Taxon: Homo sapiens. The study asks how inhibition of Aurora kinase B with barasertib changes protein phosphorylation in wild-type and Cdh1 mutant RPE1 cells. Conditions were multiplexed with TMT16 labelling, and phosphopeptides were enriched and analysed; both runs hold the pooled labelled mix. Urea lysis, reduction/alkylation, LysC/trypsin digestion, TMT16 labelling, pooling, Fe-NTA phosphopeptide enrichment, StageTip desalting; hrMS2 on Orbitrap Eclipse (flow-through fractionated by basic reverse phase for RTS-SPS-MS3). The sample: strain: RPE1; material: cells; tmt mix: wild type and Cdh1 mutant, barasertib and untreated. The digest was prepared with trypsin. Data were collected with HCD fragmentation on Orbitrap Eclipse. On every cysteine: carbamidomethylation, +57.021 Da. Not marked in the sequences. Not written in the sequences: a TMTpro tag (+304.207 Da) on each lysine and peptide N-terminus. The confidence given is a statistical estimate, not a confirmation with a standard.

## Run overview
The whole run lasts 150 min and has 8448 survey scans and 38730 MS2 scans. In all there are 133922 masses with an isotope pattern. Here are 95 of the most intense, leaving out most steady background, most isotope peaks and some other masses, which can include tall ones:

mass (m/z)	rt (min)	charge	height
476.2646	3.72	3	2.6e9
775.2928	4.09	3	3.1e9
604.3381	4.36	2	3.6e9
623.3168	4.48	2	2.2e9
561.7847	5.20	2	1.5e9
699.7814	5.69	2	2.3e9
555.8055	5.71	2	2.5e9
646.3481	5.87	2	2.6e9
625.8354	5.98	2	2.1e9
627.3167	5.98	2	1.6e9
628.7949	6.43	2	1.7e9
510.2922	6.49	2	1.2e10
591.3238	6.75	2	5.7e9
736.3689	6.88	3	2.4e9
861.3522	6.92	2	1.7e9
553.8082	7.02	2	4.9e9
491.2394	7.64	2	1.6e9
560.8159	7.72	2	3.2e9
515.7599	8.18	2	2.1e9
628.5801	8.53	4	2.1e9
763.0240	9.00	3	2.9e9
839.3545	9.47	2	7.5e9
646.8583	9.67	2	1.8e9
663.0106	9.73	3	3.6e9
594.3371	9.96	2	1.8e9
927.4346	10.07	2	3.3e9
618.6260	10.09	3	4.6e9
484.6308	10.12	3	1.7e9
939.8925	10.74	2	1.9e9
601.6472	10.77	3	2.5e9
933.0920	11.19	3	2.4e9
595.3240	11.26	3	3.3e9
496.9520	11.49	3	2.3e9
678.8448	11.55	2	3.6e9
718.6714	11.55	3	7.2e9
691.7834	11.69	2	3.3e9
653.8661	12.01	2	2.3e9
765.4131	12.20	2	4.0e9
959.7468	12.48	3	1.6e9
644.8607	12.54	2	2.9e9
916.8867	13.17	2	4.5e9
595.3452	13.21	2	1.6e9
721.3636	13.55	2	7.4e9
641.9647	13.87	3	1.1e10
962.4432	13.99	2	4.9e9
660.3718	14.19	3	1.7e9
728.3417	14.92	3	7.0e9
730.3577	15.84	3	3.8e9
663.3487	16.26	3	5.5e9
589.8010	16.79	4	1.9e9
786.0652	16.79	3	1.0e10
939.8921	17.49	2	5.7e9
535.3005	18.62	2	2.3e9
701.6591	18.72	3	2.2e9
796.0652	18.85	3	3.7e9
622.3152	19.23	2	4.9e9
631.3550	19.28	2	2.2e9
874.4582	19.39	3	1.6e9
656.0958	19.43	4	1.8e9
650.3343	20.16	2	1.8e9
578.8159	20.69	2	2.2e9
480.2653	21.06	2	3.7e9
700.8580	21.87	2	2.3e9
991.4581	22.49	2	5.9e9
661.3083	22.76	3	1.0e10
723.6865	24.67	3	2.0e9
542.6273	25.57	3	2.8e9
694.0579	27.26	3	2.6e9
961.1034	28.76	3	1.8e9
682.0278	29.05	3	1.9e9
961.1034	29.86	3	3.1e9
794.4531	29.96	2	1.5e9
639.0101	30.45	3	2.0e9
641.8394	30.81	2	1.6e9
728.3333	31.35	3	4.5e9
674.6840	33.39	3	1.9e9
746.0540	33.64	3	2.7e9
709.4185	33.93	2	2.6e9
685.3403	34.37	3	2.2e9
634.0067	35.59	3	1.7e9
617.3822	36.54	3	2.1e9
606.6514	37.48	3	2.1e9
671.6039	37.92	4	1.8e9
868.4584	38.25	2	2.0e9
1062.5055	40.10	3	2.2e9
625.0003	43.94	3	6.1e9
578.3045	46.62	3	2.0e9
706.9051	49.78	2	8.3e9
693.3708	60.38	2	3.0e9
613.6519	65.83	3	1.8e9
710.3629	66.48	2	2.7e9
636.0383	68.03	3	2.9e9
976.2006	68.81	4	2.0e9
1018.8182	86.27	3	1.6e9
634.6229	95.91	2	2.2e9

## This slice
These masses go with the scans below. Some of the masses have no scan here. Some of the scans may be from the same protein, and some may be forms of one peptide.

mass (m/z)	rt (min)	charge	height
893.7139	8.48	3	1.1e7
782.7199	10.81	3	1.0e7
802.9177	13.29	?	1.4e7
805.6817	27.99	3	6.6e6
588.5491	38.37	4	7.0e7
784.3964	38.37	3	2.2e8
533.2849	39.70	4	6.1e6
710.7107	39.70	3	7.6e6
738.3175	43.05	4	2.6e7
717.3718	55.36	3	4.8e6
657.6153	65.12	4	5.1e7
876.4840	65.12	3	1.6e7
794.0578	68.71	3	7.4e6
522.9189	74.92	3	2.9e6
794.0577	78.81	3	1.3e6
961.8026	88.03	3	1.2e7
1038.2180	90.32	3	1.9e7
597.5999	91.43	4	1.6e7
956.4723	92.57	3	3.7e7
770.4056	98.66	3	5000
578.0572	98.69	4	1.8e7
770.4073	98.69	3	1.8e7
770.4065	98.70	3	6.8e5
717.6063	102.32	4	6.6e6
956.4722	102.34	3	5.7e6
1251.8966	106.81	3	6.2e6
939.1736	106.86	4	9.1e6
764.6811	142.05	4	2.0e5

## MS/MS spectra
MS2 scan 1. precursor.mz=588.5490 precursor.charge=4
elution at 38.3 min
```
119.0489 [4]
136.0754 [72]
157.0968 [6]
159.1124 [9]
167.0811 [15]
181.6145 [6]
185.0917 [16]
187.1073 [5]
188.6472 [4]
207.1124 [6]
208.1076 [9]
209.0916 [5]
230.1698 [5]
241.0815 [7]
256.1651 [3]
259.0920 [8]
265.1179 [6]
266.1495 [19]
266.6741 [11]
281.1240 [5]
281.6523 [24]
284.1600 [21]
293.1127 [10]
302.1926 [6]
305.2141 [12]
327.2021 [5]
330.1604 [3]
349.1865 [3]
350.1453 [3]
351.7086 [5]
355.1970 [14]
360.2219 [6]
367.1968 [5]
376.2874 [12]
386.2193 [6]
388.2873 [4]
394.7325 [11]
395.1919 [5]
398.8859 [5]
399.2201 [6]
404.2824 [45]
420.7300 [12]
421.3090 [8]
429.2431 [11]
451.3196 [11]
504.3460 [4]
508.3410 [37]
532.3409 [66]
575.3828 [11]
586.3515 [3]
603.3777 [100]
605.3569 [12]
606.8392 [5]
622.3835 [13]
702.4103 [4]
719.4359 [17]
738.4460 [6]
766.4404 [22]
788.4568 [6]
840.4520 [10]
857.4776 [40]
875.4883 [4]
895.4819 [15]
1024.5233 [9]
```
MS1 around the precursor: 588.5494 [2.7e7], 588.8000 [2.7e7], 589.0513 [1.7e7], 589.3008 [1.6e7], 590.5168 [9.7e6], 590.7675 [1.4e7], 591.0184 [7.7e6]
Best candidate: VQAYEEPSVASS[Phospho]PNGK
Reliability: very likely
Other possibilities: none
Fragment ions:
136.0754: Imm-Y
157.0968: internal PS-CO
159.1124: internal SV-CO
167.0811: internal PS-H2O
185.0917: internal PS
187.1073: internal SV
241.0815: internal EE-H2O
259.0920: internal EE
265.1179: internal YE-CO
266.1495: internal PSV-H2O
284.1600: internal PSV
293.1127: internal YE
305.2141: cleaved tag
351.7086: y4-NH3++
355.1970: internal PSVA
360.2219: y4++
376.2874: a1+
394.7325: y5-H3PO4++
404.2824: b1+
451.3196: y1+
504.3460: a2+
508.3410: y2+
532.3409: b2+
575.3828: a3+
586.3515: b3-NH3+
603.3777: b3+
605.3569: y3-NH3+
622.3835: y3+
702.4103: y4-NH3+
719.4359: y4+
738.4460: a4+
766.4404: b4+
788.4568: y5-H3PO4+
875.4883: y6-H3PO4+
895.4819: b5+
1024.5233: b6+

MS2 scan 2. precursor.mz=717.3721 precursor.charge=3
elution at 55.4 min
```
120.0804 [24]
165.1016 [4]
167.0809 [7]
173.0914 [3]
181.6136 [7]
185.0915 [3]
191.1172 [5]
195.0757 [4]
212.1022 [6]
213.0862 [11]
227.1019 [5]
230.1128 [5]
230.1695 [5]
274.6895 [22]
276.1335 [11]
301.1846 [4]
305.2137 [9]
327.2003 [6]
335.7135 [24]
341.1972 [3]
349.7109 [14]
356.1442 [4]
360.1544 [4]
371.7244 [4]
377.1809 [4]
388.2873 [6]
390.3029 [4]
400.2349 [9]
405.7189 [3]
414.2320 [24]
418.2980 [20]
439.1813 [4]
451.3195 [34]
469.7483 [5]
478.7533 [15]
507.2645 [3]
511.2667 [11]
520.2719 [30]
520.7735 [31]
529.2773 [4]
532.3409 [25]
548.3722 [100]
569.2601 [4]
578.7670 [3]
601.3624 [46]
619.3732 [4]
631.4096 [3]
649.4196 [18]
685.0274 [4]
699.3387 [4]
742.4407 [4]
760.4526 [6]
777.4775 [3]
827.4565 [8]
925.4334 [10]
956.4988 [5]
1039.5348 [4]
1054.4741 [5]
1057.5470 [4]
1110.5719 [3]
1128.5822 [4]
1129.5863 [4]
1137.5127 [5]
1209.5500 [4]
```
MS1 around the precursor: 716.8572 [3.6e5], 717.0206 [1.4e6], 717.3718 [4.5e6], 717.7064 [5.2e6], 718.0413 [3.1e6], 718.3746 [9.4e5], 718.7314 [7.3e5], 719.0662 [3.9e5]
Best candidate: LNS[Phospho]PEETAFQTPK
Reliability: near certain
Other possibilities: none
Fragment ions:
120.0804: Imm-F
173.0914: internal TA
212.1022: internal QT-H2O
227.1019: internal PE
230.1128: internal QT
274.6895: y2++
276.1335: internal FQ
305.2137: cleaved tag
356.1442: internal PEE
377.1809: internal FQT
390.3029: a1+
418.2980: b1+
451.3195: y1+
532.3409: b2+
548.3722: y2+
601.3624: b3-H3PO4+
631.4096: y3-H2O+
649.4196: y3+
699.3387: b3+
760.4526: y4-NH3+
777.4775: y4+
827.4565: b5-H3PO4+
925.4334: b5+
956.4988: b6-H3PO4+
1054.4741: b6+
1057.5470: b7-H3PO4+
1128.5822: b8-H3PO4+
1129.5863: b8-H3PO4+ M+1
1137.5127: b7-H2O+

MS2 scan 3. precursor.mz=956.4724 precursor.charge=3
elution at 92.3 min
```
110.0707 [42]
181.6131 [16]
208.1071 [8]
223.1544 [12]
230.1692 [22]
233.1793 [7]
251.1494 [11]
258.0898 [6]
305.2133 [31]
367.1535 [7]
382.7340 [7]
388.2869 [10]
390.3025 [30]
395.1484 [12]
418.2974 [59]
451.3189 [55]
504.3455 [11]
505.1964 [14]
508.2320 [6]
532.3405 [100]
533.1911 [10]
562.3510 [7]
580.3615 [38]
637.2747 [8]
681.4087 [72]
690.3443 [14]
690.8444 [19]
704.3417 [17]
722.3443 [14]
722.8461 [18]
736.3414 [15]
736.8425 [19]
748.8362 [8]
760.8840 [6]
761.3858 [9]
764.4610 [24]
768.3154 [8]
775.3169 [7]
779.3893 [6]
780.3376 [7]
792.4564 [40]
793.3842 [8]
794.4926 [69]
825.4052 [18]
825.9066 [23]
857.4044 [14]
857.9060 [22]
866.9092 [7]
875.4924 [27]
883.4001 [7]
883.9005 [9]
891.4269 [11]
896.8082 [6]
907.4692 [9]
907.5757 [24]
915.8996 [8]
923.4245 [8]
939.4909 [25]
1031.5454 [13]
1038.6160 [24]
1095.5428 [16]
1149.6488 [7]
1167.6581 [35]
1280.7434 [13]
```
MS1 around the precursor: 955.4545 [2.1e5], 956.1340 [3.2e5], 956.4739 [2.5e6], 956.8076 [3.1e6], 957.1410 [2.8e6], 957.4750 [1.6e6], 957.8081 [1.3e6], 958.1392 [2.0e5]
Best candidate: INPYM[Oxidation]SS[Phospho]PCHIEMILTEK
Reliability: likely
Other possibilities: INPYM[Oxidation]S[Phospho]SPCHIEMILTEK (long shot)
Fragment ions (best match):
110.0707: Imm-H
223.1544: internal HI-CO
251.1494: internal HI
258.0898: internal PC
305.2133: cleaved tag
390.3025: a1+
395.1484: internal PCH
418.2974: b1+
451.3189: y1+
504.3455: a2+
508.2320: internal PCHI
532.3405: b2+
562.3510: y2-H2O+
580.3615: y2+
637.2747: internal PCHIE
681.4087: y3+
764.4610: a4+
768.3154: internal PCHIEM
792.4564: b4+
794.4926: y4+
875.4924: b5-CH4SO+
907.5757: y5+
939.4909: b5+
1038.6160: y6+
1095.5428: b7-H3PO4+
1149.6488: y7-H2O+
1167.6581: y7+
1280.7434: y8+

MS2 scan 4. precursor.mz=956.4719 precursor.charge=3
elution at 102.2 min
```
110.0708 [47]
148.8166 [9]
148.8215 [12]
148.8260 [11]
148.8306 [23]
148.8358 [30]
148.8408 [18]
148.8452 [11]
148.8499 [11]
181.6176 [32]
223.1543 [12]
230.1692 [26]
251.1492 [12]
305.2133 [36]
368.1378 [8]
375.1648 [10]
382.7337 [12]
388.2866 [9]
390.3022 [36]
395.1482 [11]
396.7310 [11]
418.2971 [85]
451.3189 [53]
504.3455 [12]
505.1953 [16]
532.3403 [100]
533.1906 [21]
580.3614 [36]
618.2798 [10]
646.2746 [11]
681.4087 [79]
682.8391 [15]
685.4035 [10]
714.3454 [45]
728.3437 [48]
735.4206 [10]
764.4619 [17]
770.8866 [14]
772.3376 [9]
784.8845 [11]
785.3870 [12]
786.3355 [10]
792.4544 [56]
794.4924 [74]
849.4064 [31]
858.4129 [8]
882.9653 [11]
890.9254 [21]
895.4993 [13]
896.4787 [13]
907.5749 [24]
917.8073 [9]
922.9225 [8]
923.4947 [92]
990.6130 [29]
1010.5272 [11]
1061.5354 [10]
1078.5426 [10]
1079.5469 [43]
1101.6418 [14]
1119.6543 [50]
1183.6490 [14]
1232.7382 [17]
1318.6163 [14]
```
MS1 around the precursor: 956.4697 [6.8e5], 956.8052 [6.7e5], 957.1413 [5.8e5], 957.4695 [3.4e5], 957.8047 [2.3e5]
Best candidate: INPYMSS[Phospho]PCHIEM[Oxidation]ILTEK
Reliability: very likely
Other possibilities: none
Fragment ions:
110.0708: Imm-H
223.1543: internal HI-CO
251.1492: internal HI
305.2133: cleaved tag
375.1648: internal NPY
390.3022: a1+
395.1482: internal PCH
418.2971: b1+
451.3189: y1+
504.3455: a2+
532.3403: b2+
580.3614: y2+
681.4087: y3+
764.4619: a4+
786.3355: b10++
792.4544: b4+
794.4924: y4+
858.4129: b12-H3PO4++
895.4993: a5+
907.5749: y5+
923.4947: b5+
990.6130: y6-CH4SO+
1010.5272: b6+
1079.5469: b7-H3PO4+
1119.6543: y7-CH4SO+
1183.6490: y7+
1232.7382: y8-CH4SO+

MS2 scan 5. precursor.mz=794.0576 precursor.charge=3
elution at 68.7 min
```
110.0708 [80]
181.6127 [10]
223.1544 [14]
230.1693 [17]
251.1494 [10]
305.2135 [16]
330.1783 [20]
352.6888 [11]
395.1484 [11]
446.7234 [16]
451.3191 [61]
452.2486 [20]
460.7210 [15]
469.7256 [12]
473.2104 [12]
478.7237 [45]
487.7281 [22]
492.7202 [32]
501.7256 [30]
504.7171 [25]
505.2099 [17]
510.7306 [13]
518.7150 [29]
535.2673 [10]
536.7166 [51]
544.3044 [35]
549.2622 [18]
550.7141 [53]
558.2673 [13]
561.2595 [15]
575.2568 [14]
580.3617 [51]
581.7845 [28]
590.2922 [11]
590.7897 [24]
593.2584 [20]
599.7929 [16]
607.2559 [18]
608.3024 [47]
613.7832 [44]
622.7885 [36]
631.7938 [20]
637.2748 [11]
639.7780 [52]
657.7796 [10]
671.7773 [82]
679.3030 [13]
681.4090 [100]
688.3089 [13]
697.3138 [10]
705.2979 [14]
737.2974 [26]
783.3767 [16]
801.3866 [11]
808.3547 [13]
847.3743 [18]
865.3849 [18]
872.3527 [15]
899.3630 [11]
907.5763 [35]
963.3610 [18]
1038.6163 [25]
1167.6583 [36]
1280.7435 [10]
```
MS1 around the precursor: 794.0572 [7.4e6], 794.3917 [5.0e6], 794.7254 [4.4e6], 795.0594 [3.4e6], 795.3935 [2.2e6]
Compared with scan 4, the neutral mass is about 487.24 Da lighter. Recurring here: scan 4's y1+, y2+, y3+ and y5+.
Best candidate: M[Oxidation]SS[Phospho]PCHIEMILTEK
Reliability: likely
Other possibilities: M[Oxidation]S[Phospho]SPCHIEMILTEK (long shot)
Fragment ions (best match):
110.0708: Imm-H
223.1544: internal HI-CO
251.1494: internal HI
305.2135: cleaved tag
395.1484: internal PCH
451.3191: y1+
452.2486: b1+
501.7256: b6-H3PO4++
550.7141: b6++
558.2673: b7-H3PO4++
580.3617: y2+
607.2559: b7++
608.3024: b3-H3PO4+
622.7885: b8-H3PO4++
637.2748: internal PCHIE
671.7773: b8++
681.4090: y3+
688.3089: b9-H3PO4++
737.2974: b9++
801.3866: b11-H3PO4++
865.3849: b5-H3PO4+
899.3630: b5-CH4SO+
907.5763: y5+
963.3610: b5+
1038.6163: y6+
1167.6583: y7+
1280.7435: y8+

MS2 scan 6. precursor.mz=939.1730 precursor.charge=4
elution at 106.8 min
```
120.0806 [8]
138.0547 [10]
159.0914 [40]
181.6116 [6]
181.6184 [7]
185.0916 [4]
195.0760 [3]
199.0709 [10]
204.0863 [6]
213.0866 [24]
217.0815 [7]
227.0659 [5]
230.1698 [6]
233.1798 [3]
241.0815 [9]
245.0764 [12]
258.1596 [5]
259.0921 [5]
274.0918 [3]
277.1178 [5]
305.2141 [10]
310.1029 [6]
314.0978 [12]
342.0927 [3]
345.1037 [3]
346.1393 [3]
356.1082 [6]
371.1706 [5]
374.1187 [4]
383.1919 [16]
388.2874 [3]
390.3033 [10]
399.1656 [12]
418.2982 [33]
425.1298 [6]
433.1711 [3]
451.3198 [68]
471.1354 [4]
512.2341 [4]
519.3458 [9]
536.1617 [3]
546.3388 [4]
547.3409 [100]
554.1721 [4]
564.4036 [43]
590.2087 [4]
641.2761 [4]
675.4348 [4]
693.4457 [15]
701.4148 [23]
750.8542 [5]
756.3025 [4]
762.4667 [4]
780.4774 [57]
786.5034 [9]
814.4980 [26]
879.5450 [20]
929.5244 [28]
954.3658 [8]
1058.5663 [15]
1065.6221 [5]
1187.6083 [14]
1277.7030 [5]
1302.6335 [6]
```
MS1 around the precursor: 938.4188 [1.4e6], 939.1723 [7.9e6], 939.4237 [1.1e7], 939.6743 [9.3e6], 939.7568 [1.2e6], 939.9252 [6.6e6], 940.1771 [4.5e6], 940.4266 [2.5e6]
Best candidate: LEPGLDEEDT[Phospho]DFEEEDDNPDWVSELK
Reliability: near certain
Other possibilities: none
Fragment ions:
120.0806: Imm-F
159.0914: Imm-W
185.0916: internal PD-CO
199.0709: internal SE-H2O
213.0866: internal PD
217.0815: internal SE
227.0659: internal DE-H2O
241.0815: internal EE-H2O
245.0764: internal DE
259.0921: internal EE
277.1178: internal FE
305.2141: cleaved tag
345.1037: internal DDN
356.1082: internal DEE-H2O
374.1187: internal DEE
383.1919: internal PGLD
390.3033: a1+
399.1656: internal PDW
418.2982: b1+
451.3198: y1+
512.2341: internal PGLDE
519.3458: a2+
547.3409: b2+
564.4036: y2+
641.2761: internal PGLDEE
675.4348: y3-H2O+
693.4457: y3+
701.4148: b4+
762.4667: y4-H2O+
780.4774: y4+
786.5034: a5+
814.4980: b5+
879.5450: y5+
929.5244: b6+
1058.5663: b7+
1065.6221: y6+
1187.6083: b8+
1277.7030: y8+
1302.6335: b9+

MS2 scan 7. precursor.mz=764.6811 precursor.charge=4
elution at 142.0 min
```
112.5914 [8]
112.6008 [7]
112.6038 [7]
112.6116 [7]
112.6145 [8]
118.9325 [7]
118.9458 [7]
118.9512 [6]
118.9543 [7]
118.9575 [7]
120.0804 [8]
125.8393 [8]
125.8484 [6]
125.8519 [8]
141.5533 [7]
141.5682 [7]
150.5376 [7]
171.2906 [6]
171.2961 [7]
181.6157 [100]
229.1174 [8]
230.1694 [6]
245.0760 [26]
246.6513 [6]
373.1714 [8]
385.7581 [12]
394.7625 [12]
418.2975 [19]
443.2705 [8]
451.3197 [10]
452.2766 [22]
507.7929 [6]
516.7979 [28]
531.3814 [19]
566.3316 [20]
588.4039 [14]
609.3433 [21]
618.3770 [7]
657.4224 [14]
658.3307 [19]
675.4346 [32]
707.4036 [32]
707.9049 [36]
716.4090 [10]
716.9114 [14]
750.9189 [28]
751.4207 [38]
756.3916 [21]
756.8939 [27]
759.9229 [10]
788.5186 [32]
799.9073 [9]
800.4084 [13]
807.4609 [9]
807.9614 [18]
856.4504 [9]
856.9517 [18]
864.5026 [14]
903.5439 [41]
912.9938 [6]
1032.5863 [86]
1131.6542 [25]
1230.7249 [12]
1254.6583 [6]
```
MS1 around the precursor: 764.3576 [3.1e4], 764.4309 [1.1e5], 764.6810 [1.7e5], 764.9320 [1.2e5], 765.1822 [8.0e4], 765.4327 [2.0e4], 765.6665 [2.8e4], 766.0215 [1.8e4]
Best candidate: LLGSLDEVVLLSPVPELRDSS[Phospho]K with an M+1 precursor
Reliability: toss-up
Other possibilities: LLGSLDEVVLLSPVPELRDS[Phospho]SK with an M+1 precursor (toss-up)
Fragment ions (best match):
229.1174: internal LD
245.0760: internal DE
373.1714: internal GSLD
418.2975: b1+
451.3197: y1+
531.3814: b2+
588.4039: b3+
609.3433: y8-H3PO4++
657.4224: b4-H2O+
658.3307: y8++
675.4346: b4+
707.4036: y10-H3PO4++
707.9049: y10-H3PO4++ M+1
750.9189: y11-H3PO4++
751.4207: y11-H3PO4++ M+1
756.3916: y10++
756.8939: y10++ M+1
759.9229: parent-H2O++++
788.5186: b5+
799.9073: y11++
800.4084: y11++ M+1
807.4609: y12-H3PO4++
807.9614: y12-H3PO4++ M+1
856.4504: y12++
856.9517: y12++ M+1
903.5439: b6+
912.9938: y13++
1032.5863: b7+
1131.6542: b8+
1230.7249: b9+

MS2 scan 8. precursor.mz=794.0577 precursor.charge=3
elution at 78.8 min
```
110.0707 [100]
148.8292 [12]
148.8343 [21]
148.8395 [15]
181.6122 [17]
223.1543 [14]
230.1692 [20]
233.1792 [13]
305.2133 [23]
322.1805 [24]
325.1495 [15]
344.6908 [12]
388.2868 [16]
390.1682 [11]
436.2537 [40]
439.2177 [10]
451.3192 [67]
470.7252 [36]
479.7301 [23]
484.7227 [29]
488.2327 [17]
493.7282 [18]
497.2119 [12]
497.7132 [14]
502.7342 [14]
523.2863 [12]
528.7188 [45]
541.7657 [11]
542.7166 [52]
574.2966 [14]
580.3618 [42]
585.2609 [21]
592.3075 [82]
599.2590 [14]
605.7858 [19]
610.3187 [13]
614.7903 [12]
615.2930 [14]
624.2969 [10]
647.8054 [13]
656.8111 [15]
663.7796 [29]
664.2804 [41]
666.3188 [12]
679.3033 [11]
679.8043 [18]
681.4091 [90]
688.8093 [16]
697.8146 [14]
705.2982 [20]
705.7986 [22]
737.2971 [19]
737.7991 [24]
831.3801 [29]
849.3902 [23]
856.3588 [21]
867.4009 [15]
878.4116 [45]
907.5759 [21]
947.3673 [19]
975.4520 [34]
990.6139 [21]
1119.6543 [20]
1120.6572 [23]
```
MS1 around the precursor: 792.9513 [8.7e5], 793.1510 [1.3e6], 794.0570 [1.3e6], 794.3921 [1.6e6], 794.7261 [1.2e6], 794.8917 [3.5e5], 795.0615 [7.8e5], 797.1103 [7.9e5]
Against scan 4, the neutral mass is about 487.24 Da lighter. The peaks in common include scan 4's y1+, y2+, y3+ and y5+. Moved by the same mass, divided by the ion's charge: scan 4's b5+ to 436.2537 (b1+ here), b6+ to 523.2863 (b2+ here), b10++ to 542.7166 (b6++ here).
Best candidate: MSS[Phospho]PCHIEM[Oxidation]ILTEK
Reliability: near certain
Other possibilities: none
Fragment ions:
110.0707: Imm-H
305.2133: cleaved tag
390.1682: internal IEM[Oxidation]
436.2537: b1+
451.3192: y1+
493.7282: b6-H3PO4++
523.2863: b2+
542.7166: b6++
580.3618: y2+
592.3075: b3-H3PO4+
599.2590: b7++
614.7903: b8-H3PO4++
615.2930: b8-H3PO4++ M+1
663.7796: b8++
664.2804: b8++ M+1
681.4091: y3+
737.2971: b9++
737.7991: b9++ M+1
849.3902: b5-H3PO4+
907.5759: y5+
947.3673: b5+
990.6139: y6-CH4SO+
1119.6543: y7-CH4SO+
1120.6572: y7-CH4SO+ M+1

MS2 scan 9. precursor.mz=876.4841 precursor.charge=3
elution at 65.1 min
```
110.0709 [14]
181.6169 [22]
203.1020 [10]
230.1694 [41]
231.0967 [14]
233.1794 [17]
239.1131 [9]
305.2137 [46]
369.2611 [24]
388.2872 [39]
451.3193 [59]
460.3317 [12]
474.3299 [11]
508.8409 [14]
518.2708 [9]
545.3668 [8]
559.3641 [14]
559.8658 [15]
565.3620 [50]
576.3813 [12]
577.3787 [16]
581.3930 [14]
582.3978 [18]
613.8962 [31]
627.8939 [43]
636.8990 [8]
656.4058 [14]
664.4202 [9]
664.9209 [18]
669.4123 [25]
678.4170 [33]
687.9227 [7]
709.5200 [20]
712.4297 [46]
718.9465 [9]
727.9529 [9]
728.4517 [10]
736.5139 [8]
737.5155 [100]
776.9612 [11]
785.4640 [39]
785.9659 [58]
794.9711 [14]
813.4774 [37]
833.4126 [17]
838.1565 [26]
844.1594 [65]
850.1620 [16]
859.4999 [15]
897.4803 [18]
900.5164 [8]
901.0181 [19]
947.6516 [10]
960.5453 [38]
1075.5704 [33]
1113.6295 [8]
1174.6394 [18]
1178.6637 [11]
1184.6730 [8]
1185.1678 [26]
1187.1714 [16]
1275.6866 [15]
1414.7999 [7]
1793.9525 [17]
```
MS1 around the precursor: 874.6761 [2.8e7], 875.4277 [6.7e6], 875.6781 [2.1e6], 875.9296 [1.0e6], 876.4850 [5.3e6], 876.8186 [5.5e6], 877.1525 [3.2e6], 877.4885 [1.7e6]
Best candidate: KPIS[Phospho]THTVDFTFNK
Reliability: very likely
Other possibilities: none
Fragment ions:
110.0709: Imm-H
239.1131: internal TH
305.2137: cleaved tag
369.2611: b1++
451.3193: y1+
474.3299: b3++
508.8409: b4-H3PO4++
559.3641: b5-H3PO4++
559.8658: b5-H3PO4++ M+1
565.3620: y2+
627.8939: b6-H3PO4++
678.4170: b7-H3PO4++
709.5200: a1+
712.4297: y3+
727.9529: b8-H3PO4++
728.4517: b8-H3PO4++ M+1
737.5155: b1+
785.4640: b9-H3PO4++
785.9659: b9-H3PO4++ M+1
813.4774: y4+
947.6516: b3+
960.5453: y5+
1075.5704: y6+
1174.6394: y7+
1275.6866: y8+

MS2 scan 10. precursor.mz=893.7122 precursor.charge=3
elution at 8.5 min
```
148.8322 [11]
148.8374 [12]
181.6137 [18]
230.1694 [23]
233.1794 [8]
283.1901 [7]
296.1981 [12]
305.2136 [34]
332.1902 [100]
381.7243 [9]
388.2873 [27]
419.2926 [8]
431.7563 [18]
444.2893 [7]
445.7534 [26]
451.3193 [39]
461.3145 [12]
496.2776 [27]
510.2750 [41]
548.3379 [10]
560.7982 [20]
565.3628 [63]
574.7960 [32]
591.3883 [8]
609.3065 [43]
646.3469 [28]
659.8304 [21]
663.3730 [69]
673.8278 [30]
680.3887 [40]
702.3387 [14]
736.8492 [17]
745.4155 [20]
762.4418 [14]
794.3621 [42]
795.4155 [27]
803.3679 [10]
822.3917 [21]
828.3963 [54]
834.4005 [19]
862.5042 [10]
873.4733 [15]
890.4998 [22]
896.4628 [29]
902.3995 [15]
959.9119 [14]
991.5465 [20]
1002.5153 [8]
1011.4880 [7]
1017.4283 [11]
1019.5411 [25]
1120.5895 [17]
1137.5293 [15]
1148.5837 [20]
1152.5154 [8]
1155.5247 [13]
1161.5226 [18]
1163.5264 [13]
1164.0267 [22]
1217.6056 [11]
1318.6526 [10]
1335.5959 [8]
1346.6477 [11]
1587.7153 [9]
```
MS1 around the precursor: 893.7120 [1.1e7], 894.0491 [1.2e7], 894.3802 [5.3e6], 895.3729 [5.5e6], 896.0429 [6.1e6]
Best candidate: RSDVQEES[Phospho]EGS[Phospho]DTDDNK
Reliability: near certain
Other possibilities: none
Fragment ions:
305.2136: cleaved tag
332.1902: b3++
381.7243: b4++
445.7534: b5++
451.3193: y1+
461.3145: b1+
510.2750: b6++
565.3628: y2+
574.7960: b7++
609.3065: b8-H3PO4++
646.3469: b3-NH3+
663.3730: b3+
673.8278: b9-H3PO4++
680.3887: y3+
702.3387: b10-H3PO4++
745.4155: b4-NH3+
762.4418: b4+
795.4155: y4+
862.5042: a5+
873.4733: b5-NH3+
890.4998: b5+
896.4628: y5+
991.5465: a6+
1002.5153: b6-NH3+
1011.4880: y6+
1019.5411: b6+
1120.5895: a7+
1137.5293: y8-H3PO4+
1148.5837: b7+
1217.6056: b8-H3PO4+
1346.6477: b9-H3PO4+

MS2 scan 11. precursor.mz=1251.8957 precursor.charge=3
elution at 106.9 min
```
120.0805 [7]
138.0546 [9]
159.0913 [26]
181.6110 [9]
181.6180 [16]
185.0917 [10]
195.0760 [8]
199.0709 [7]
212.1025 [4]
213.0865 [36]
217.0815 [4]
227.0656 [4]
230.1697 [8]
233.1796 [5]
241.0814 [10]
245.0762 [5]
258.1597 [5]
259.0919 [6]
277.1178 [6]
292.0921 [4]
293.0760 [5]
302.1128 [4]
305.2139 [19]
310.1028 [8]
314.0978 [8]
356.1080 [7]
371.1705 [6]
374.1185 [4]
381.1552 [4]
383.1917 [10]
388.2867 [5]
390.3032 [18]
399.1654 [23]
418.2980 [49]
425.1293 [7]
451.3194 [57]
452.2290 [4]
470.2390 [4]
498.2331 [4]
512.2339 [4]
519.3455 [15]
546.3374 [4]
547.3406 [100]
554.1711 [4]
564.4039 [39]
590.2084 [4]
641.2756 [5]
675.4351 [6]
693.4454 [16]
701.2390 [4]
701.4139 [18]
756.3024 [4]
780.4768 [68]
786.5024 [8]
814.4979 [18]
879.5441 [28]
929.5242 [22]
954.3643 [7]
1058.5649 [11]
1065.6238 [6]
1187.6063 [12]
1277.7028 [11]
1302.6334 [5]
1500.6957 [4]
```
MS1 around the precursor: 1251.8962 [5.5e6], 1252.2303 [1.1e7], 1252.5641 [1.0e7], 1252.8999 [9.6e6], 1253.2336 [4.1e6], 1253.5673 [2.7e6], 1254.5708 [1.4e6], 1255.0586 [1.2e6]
The same neutral mass as scan 6, in a different charge state and at about the same time. The peaks in common include that scan's b9+, y1+, y2+, y3+, y4+, y5+, y6+ and y8+.
Best candidate: LEPGLDEEDT[Phospho]DFEEEDDNPDWVSELK
Reliability: near certain
Other possibilities: none
Fragment ions:
120.0805: Imm-F
159.0913: Imm-W
185.0917: internal PD-CO
199.0709: internal SE-H2O
212.1025: internal NP
213.0865: internal PD
217.0815: internal SE
227.0656: internal DE-H2O
241.0814: internal EE-H2O
245.0762: internal DE
259.0919: internal EE
277.1178: internal FE
302.1128: internal DW
305.2139: cleaved tag
356.1080: internal DEE-H2O
374.1185: internal DEE
383.1917: internal PGLD
390.3032: a1+
399.1654: internal PDW
418.2980: b1+
451.3194: y1+
498.2331: internal PDWV
512.2339: internal PGLDE
519.3455: a2+
547.3406: b2+
564.4039: y2+
641.2756: internal PGLDEE
675.4351: y3-H2O+
693.4454: y3+
701.4139: b4+
780.4768: y4+
786.5024: a5+
814.4979: b5+
879.5441: y5+
929.5242: b6+
1058.5649: b7+
1065.6238: y6+
1187.6063: b8+
1277.7028: y8+
1302.6334: b9+
1500.6957: b11-H3PO4+

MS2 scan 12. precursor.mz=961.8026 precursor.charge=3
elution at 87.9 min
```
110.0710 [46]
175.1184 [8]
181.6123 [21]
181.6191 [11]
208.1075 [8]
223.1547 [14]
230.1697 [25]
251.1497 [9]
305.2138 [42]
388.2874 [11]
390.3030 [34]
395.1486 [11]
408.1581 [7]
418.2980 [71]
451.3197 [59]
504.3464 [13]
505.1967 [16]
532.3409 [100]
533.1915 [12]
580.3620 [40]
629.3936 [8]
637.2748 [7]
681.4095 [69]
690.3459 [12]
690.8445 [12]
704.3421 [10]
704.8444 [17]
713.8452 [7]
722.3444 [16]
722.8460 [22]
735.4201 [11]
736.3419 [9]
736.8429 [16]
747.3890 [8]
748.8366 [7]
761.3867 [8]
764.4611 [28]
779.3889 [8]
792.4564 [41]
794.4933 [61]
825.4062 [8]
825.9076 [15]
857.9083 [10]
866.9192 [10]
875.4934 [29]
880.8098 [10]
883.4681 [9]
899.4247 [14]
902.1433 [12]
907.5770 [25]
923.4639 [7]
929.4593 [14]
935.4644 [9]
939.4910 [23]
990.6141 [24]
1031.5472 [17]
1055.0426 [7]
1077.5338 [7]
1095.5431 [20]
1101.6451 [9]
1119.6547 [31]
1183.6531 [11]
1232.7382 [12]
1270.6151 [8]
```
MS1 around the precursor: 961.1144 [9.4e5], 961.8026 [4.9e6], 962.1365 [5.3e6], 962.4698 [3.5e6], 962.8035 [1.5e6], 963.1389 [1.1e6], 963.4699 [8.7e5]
Compared with scan 4, the neutral mass is about 15.99 Da heavier. Recurring here: that scan's b2+, b4+, y1+, y2+, y3+, y4+, y5+ and y7+. Shifted by that mass: scan 4's b5+ to 939.4910.
Best candidate: INPYM[Oxidation]SS[Phospho]PCHIEM[Oxidation]ILTEK
Reliability: likely
Other possibilities: INPYM[Oxidation]S[Phospho]SPCHIEM[Oxidation]ILTEK (long shot)
Fragment ions (best match):
110.0710: Imm-H
223.1547: internal HI-CO
251.1497: internal HI
305.2138: cleaved tag
390.3030: a1+
395.1486: internal PCH
408.1581: internal PYM[Oxidation]
418.2980: b1+
451.3197: y1+
504.3464: a2+
532.3409: b2+
580.3620: y2+
629.3936: b3+
637.2748: internal PCHIE
681.4095: y3+
764.4611: a4+
792.4564: b4+
794.4933: y4+
875.4934: b5-CH4SO+
907.5770: y5+
939.4910: b5+
990.6141: y6-CH4SO+
1095.5431: b7-H3PO4+
1119.6547: y7-CH4SO+
1183.6531: y7+
1232.7382: y8-CH4SO+

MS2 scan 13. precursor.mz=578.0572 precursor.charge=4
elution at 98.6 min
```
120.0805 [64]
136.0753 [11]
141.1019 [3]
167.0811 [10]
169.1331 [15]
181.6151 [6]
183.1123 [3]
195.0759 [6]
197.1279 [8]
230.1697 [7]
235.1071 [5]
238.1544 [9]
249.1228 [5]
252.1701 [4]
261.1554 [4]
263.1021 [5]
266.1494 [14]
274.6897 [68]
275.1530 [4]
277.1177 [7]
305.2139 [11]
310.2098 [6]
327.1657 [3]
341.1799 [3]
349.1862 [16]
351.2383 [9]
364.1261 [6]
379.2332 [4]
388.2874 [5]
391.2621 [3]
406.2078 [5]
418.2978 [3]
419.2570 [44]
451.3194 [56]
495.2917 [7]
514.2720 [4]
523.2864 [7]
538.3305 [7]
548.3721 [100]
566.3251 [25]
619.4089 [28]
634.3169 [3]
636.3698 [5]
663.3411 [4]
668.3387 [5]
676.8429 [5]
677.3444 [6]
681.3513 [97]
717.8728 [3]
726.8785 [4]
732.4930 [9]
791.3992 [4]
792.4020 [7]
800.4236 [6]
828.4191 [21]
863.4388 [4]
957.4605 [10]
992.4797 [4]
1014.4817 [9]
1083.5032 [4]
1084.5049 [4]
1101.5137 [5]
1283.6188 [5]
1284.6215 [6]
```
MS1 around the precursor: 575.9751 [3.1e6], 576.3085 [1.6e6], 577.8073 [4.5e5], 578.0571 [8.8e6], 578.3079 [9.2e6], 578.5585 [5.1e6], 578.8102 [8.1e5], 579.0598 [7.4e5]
Best candidate: NFDFEGSLS[Phospho]PVIAPK
Reliability: very likely
Other possibilities: none
Fragment ions:
120.0805: Imm-F
169.1331: internal PV-CO
197.1279: internal PV
235.1071: internal FD-CO
249.1228: internal FE-CO
263.1021: internal FD
274.6897: y2++
277.1177: internal FE
305.2139: cleaved tag
310.2098: y3++
364.1261: internal S[Phospho]PV
391.2621: a1+
419.2570: b1+
451.3194: y1+
538.3305: a2+
548.3721: y2+
566.3251: b2+
619.4089: y3+
663.3411: b3-H2O+
681.3513: b3+
732.4930: y4+
800.4236: a4+
828.4191: b4+
863.4388: y13-H2O++
957.4605: b5+
1014.4817: b6+
1083.5032: b7-H2O+
1084.5049: b7-H2O+ M+1
1101.5137: b7+
1283.6188: b9-H3PO4+
1284.6215: b9-H3PO4+ M+1

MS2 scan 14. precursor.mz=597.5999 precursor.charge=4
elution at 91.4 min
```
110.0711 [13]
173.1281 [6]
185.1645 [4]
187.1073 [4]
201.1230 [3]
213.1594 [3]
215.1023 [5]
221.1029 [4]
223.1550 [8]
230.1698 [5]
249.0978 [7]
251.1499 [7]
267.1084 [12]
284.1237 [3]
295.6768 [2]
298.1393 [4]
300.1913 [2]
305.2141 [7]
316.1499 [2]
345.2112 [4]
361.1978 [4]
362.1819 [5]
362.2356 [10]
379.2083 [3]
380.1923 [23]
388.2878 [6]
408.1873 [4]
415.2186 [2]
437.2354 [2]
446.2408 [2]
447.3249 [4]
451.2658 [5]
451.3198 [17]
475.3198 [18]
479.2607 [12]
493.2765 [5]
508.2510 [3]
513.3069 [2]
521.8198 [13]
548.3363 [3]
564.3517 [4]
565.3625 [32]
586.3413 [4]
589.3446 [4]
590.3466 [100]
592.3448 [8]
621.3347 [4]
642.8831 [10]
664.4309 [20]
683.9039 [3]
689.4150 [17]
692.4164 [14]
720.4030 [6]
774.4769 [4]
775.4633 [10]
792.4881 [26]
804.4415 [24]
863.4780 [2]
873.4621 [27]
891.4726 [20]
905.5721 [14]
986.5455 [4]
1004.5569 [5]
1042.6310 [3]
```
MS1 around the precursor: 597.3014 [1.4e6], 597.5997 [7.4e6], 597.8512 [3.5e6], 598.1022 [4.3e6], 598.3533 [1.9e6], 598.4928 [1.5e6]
Best candidate: GLDVDSLVIEHIQVNK
Reliability: near certain
Other possibilities: none
Fragment ions:
110.0711: Imm-H
173.1281: internal SL-CO
185.1645: internal LV-CO
187.1073: internal DV-CO
201.1230: internal SL
213.1594: internal LV
215.1023: internal DV
223.1550: internal HI-CO
249.0978: internal EH-H2O
251.1499: internal HI
267.1084: internal EH
298.1393: internal DSL-H2O
300.1913: internal SLV
305.2141: cleaved tag
316.1499: internal DSL
362.1819: internal IEH-H2O
362.2356: b1+
379.2083: internal HIQ
380.1923: internal IEH
415.2186: internal VDSL
447.3249: a2+
451.3198: y1+
475.3198: b2+
479.2607: internal VIEH
493.2765: internal IEHI
508.2510: internal EHIQ
513.3069: y6-NH3++
521.8198: y6++
548.3363: y2-NH3+
565.3625: y2+
586.3413: y7++
590.3466: b3+
642.8831: y8++
664.4309: y3+
683.9039: y9-NH3++
689.4150: b4+
692.4164: y9++
774.4769: y4-H2O+
775.4633: y4-NH3+
792.4881: y4+
804.4415: b5+
863.4780: a6+
873.4621: b6-H2O+
891.4726: b6+
905.5721: y5+
986.5455: b7-H2O+
1004.5569: b7+
1042.6310: y6+

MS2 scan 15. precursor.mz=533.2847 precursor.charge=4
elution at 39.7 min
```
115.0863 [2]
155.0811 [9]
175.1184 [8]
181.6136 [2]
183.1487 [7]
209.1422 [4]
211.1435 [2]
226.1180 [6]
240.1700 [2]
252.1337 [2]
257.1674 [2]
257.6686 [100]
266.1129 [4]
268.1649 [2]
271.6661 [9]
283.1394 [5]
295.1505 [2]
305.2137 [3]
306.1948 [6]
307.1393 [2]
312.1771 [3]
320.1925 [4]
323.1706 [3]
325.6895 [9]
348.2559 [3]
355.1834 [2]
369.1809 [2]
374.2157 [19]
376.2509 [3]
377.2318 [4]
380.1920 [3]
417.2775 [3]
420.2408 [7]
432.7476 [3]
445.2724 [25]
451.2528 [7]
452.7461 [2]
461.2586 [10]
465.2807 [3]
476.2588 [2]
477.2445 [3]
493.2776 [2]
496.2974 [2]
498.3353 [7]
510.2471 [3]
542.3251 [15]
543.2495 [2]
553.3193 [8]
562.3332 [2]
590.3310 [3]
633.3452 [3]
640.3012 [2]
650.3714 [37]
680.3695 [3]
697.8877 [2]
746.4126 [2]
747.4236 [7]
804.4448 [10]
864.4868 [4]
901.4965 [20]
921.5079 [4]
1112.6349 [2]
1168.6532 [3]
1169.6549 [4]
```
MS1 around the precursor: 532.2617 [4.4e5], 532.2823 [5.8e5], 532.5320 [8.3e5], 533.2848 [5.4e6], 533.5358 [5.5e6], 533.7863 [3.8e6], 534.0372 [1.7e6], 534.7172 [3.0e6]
Best candidate: AS[Phospho]PPPQGPLPGPPGALHR
Reliability: near certain
Other possibilities: none
Fragment ions:
155.0811: internal GP
175.1184: y1+
183.1487: internal PL-CO
211.1435: internal PL
226.1180: internal PQ
252.1337: internal PGP
268.1649: internal GPL
283.1394: internal PQG
295.1505: y2-NH3+
305.2137: cleaved tag
312.1771: y2+
323.1706: internal PPQ
325.6895: y6++
348.2559: a1+
374.2157: y7++
376.2509: b1+
380.1920: internal PPQG
445.2724: b2-H3PO4+
451.2528: y9++
476.2588: internal PGALH
477.2445: internal PPPQG
493.2776: internal PQGPL
496.2974: y4+
542.3251: b3-H3PO4+
543.2495: b2+
553.3193: y5+
590.3310: internal PPQGPL
633.3452: y6-NH3+
640.3012: b3+
650.3714: y6+
747.4236: y7+
804.4448: y8+
864.4868: b6-H3PO4+
901.4965: y9+
921.5079: b7-H3PO4+
1168.6532: y12+
1169.6549: y12+ M+1

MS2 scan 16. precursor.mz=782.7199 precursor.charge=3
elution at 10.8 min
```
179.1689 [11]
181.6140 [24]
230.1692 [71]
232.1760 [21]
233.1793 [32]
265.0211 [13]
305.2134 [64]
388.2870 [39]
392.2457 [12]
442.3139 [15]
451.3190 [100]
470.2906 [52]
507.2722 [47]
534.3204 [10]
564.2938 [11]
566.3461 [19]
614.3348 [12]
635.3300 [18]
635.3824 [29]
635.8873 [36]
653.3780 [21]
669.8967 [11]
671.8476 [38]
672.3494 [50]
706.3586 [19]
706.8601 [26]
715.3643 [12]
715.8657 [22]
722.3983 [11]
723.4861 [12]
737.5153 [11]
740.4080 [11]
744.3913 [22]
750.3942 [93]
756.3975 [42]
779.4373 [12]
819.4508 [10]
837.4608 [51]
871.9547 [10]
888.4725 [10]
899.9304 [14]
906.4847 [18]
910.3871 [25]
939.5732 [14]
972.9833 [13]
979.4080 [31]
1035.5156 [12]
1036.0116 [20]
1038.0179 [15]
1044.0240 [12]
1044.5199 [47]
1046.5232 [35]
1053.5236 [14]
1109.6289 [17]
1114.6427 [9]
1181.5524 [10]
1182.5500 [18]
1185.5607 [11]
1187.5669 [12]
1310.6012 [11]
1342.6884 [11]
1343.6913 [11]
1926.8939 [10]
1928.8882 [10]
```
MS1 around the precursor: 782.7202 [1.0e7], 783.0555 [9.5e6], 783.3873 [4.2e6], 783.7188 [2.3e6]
Best candidate: KSDGACDS[Phospho]PSSDK
Reliability: near certain
Other possibilities: none
Fragment ions:
305.2134: cleaved tag
451.3190: y1+
470.2906: b3++
534.3204: b5++
566.3461: y2+
614.3348: b6++
653.3780: y3+
671.8476: b7++
672.3494: b7++ M+1
706.3586: b8-H3PO4++
706.8601: b8-H3PO4++ M+1
722.3983: y4-H2O+
737.5153: b1+
740.4080: y4+
819.4508: y5-H2O+
837.4608: y5+
906.4847: y6-H3PO4+
939.5732: b3+
1342.6884: b7+
1343.6913: b7+ M+1

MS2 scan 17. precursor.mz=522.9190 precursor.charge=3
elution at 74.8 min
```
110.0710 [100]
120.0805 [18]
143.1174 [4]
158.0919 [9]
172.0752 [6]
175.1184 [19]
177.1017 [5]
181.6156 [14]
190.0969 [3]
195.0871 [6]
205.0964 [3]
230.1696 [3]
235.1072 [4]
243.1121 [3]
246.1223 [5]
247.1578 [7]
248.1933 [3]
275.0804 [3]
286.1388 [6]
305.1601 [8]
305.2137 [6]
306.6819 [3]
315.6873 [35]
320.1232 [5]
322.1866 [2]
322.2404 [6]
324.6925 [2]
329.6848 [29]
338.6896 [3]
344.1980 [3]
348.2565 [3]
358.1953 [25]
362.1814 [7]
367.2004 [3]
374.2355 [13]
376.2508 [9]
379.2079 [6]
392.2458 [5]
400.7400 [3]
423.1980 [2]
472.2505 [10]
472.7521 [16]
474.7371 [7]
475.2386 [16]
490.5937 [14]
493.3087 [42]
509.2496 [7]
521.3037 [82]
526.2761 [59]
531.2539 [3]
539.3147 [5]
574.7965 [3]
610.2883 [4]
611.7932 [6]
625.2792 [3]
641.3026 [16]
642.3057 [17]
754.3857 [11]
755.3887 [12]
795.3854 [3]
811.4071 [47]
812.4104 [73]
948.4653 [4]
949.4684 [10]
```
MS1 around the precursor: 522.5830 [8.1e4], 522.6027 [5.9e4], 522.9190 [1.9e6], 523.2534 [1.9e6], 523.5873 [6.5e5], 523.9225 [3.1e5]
Best candidate: S[Phospho]FHGLDFGFR
Reliability: near certain
Other possibilities: none
Fragment ions:
110.0710: Imm-H
120.0805: Imm-F
158.0919: y1-NH3+
175.1184: y1+
177.1017: internal FG-CO
195.0871: internal HG
205.0964: internal FG
286.1388: internal GLD
305.1601: y2-NH3+
305.2137: cleaved tag
320.1232: internal DFG
322.1866: y2+
329.6848: b3-H3PO4++
358.1953: b4-H3PO4++
362.1814: y3-NH3+
379.2079: y3+
423.1980: internal HGLD
472.2505: b6-H3PO4++
474.7371: y8++
509.2496: y4-NH3+
521.3037: b2-H3PO4+
526.2761: y4+
641.3026: y5+
754.3857: y6+
811.4071: y7+
948.4653: y8+

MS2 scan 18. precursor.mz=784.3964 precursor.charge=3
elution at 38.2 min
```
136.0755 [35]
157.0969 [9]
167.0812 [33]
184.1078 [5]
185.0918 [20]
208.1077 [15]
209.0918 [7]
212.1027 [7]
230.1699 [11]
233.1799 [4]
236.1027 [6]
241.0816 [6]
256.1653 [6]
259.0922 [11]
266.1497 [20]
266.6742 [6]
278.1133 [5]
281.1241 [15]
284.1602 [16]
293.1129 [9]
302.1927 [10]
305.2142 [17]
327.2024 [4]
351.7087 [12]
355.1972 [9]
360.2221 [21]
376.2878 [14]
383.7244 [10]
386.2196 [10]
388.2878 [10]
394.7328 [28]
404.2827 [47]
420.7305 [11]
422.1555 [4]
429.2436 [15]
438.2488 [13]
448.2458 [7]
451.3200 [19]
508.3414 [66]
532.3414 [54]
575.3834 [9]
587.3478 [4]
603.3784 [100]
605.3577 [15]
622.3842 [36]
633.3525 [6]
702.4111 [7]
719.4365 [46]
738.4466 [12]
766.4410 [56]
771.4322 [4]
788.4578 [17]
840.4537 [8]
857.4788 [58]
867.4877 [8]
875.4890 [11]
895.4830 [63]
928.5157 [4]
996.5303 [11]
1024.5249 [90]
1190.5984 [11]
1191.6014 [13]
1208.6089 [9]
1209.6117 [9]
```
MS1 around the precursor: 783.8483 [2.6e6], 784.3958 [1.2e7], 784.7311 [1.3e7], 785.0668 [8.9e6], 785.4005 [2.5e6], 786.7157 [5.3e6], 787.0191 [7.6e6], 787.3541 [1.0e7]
The same neutral mass as scan 1, in a different charge state and at about the same time. Shared peaks include that scan's b4+, b5+, b6+, y1+, y2+, y3+, y4+ and y4++.
Best candidate: VQAYEEPSVASS[Phospho]PNGK
Reliability: near certain
Other possibilities: none
Fragment ions:
136.0755: Imm-Y
157.0969: internal PS-CO
167.0812: internal PS-H2O
184.1078: internal PN-CO
185.0918: internal PS
212.1027: internal PN
241.0816: internal EE-H2O
259.0922: internal EE
266.1497: internal PSV-H2O
284.1602: internal PSV
293.1129: internal YE
305.2142: cleaved tag
351.7087: y4-NH3++
355.1972: internal PSVA
360.2221: y4++
376.2878: a1+
394.7328: y5-H3PO4++
404.2827: b1+
422.1555: internal YEE
438.2488: y6-H3PO4++
451.3200: y1+
508.3414: y2+
532.3414: b2+
575.3834: a3+
603.3784: b3+
605.3577: y3-NH3+
622.3842: y3+
702.4111: y4-NH3+
719.4365: y4+
738.4466: a4+
766.4410: b4+
788.4578: y5-H3PO4+
867.4877: a5+
875.4890: y6-H3PO4+
895.4830: b5+
996.5303: a6+
1024.5249: b6+
1190.5984: b8-H2O+
1191.6014: b8-H2O+ M+1
1208.6089: b8+
1209.6117: b8+ M+1

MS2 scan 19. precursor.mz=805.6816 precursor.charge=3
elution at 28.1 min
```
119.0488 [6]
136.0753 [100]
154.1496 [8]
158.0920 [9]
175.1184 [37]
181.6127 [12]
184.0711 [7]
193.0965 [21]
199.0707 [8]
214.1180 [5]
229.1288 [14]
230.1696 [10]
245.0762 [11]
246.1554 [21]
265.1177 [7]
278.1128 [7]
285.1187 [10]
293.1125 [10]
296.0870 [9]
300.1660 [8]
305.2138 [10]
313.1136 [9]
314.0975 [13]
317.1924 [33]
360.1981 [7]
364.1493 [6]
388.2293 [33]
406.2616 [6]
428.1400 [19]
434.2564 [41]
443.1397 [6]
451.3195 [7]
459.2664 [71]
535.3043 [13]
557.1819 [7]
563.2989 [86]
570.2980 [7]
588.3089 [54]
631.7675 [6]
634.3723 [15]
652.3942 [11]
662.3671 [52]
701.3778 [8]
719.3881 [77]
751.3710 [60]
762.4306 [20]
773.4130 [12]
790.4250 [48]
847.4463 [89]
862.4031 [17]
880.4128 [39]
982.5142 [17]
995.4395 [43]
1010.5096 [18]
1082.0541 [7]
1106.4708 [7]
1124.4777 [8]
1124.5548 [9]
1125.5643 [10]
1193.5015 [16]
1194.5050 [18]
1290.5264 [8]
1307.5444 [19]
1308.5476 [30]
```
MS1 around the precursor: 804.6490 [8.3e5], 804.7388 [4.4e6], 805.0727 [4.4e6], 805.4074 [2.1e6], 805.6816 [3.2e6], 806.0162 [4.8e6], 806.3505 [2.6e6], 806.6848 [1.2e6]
Best candidate: EEVGAGYNS[Phospho]EDEYEAAAAR
Reliability: near certain
Other possibilities: none
Fragment ions:
136.0753: Imm-Y
158.0920: y1-NH3+
175.1184: y1+
214.1180: internal AAA
229.1288: y2-NH3+
245.0762: internal ED
246.1554: y2+
265.1177: internal EY-CO
278.1128: internal YN
293.1125: internal EY
300.1660: y3-NH3+
305.2138: cleaved tag
317.1924: y3+
364.1493: internal YEA
388.2293: y4+
406.2616: a1+
434.2564: b1+
459.2664: y5+
535.3043: a2+
563.2989: b2+
570.2980: y6-H2O+
588.3089: y6+
634.3723: a3+
662.3671: b3+
701.3778: b4-H2O+
719.3881: b4+
751.3710: y7+
762.4306: a5+
790.4250: b5+
847.4463: b6+
862.4031: y8-H2O+
880.4128: y8+
982.5142: a7+
995.4395: y9+
1010.5096: b7+
1106.4708: y10-H2O+
1124.4777: y10+
1124.5548: b8+
1125.5643: b8+ M+1
1193.5015: y11-H3PO4+
1194.5050: y11-H3PO4+ M+1
1307.5444: y12-H3PO4+
1308.5476: y12-H3PO4+ M+1

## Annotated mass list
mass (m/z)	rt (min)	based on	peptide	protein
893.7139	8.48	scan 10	RSDVQEES[Phospho]EGS[Phospho]DTDDNK	BAZ1B
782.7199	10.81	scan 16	KSDGACDS[Phospho]PSSDK	BAZ1B
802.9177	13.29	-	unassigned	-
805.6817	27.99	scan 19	EEVGAGYNS[Phospho]EDEYEAAAAR	OTUD5
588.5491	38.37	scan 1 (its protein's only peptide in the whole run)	VQAYEEPSVASS[Phospho]PNGK	POP1 (rests on one peptide)
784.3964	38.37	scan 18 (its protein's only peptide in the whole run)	VQAYEEPSVASS[Phospho]PNGK	POP1 (rests on one peptide)
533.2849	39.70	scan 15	AS[Phospho]PPPQGPLPGPPGALHR	OTUD5
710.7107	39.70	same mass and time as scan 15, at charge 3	AS[Phospho]PPPQGPLPGPPGALHR	OTUD5
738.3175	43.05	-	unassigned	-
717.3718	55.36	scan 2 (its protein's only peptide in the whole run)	LNS[Phospho]PEETAFQTPK	NDC1 (rests on one peptide)
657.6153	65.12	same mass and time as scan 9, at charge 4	KPIS[Phospho]THTVDFTFNK	ITGB5
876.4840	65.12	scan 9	KPIS[Phospho]THTVDFTFNK	ITGB5
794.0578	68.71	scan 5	M[Oxidation]SS[Phospho]PCHIEMILTEK (site uncertain)	RPL17
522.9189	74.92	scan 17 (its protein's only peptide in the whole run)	S[Phospho]FHGLDFGFR	CEP164 (rests on one peptide)
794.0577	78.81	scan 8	MSS[Phospho]PCHIEM[Oxidation]ILTEK	RPL17
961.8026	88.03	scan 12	INPYM[Oxidation]SS[Phospho]PCHIEM[Oxidation]ILTEK (site uncertain)	RPL17
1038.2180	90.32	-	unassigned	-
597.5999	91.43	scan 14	GLDVDSLVIEHIQVNK	RPL17
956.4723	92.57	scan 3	INPYM[Oxidation]SS[Phospho]PCHIEMILTEK (site uncertain)	RPL17
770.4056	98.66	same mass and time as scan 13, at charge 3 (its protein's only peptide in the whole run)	NFDFEGSLS[Phospho]PVIAPK	ANAPC1 (rests on one peptide)
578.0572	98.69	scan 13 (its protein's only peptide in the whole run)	NFDFEGSLS[Phospho]PVIAPK	ANAPC1 (rests on one peptide)
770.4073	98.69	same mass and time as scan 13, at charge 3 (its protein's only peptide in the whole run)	NFDFEGSLS[Phospho]PVIAPK	ANAPC1 (rests on one peptide)
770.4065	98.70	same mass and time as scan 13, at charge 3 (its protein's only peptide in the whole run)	NFDFEGSLS[Phospho]PVIAPK	ANAPC1 (rests on one peptide)
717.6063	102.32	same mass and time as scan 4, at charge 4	INPYMSS[Phospho]PCHIEM[Oxidation]ILTEK	RPL17
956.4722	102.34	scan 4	INPYMSS[Phospho]PCHIEM[Oxidation]ILTEK	RPL17
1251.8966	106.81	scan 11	LEPGLDEEDT[Phospho]DFEEEDDNPDWVSELK	NEK3
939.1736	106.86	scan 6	LEPGLDEEDT[Phospho]DFEEEDDNPDWVSELK	NEK3
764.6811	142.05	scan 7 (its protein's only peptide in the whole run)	LLGSLDEVVLLSPVPELRDSS[Phospho]K with an M+1 precursor (site uncertain)	ANAPC1 (rests on one peptide)

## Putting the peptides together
- Scans 3, 4, 5, 8, 12 and 14: 3 peptides of Large ribosomal subunit protein uL22 (RPL17, P18621). These scans cover residues 106-121 and 136-153 of its 184 residues.
- Scans 7 and 13: 2 peptides of Anaphase-promoting complex subunit 1 (ANAPC1, Q9H1A4). These scans cover residues 544-565 and 680-694 of its 1944 residues.
- Scans 10 and 16: 2 peptides of Tyrosine-protein kinase BAZ1B (BAZ1B, Q9UIG0). These scans cover residues 151-163 and 698-714 of its 1483 residues.
- Scans 15 and 19: 2 peptides of OTU domain-containing protein 5 (OTUD5, Q96G74). These scans cover residues 63-80 and 169-187 of its 571 residues.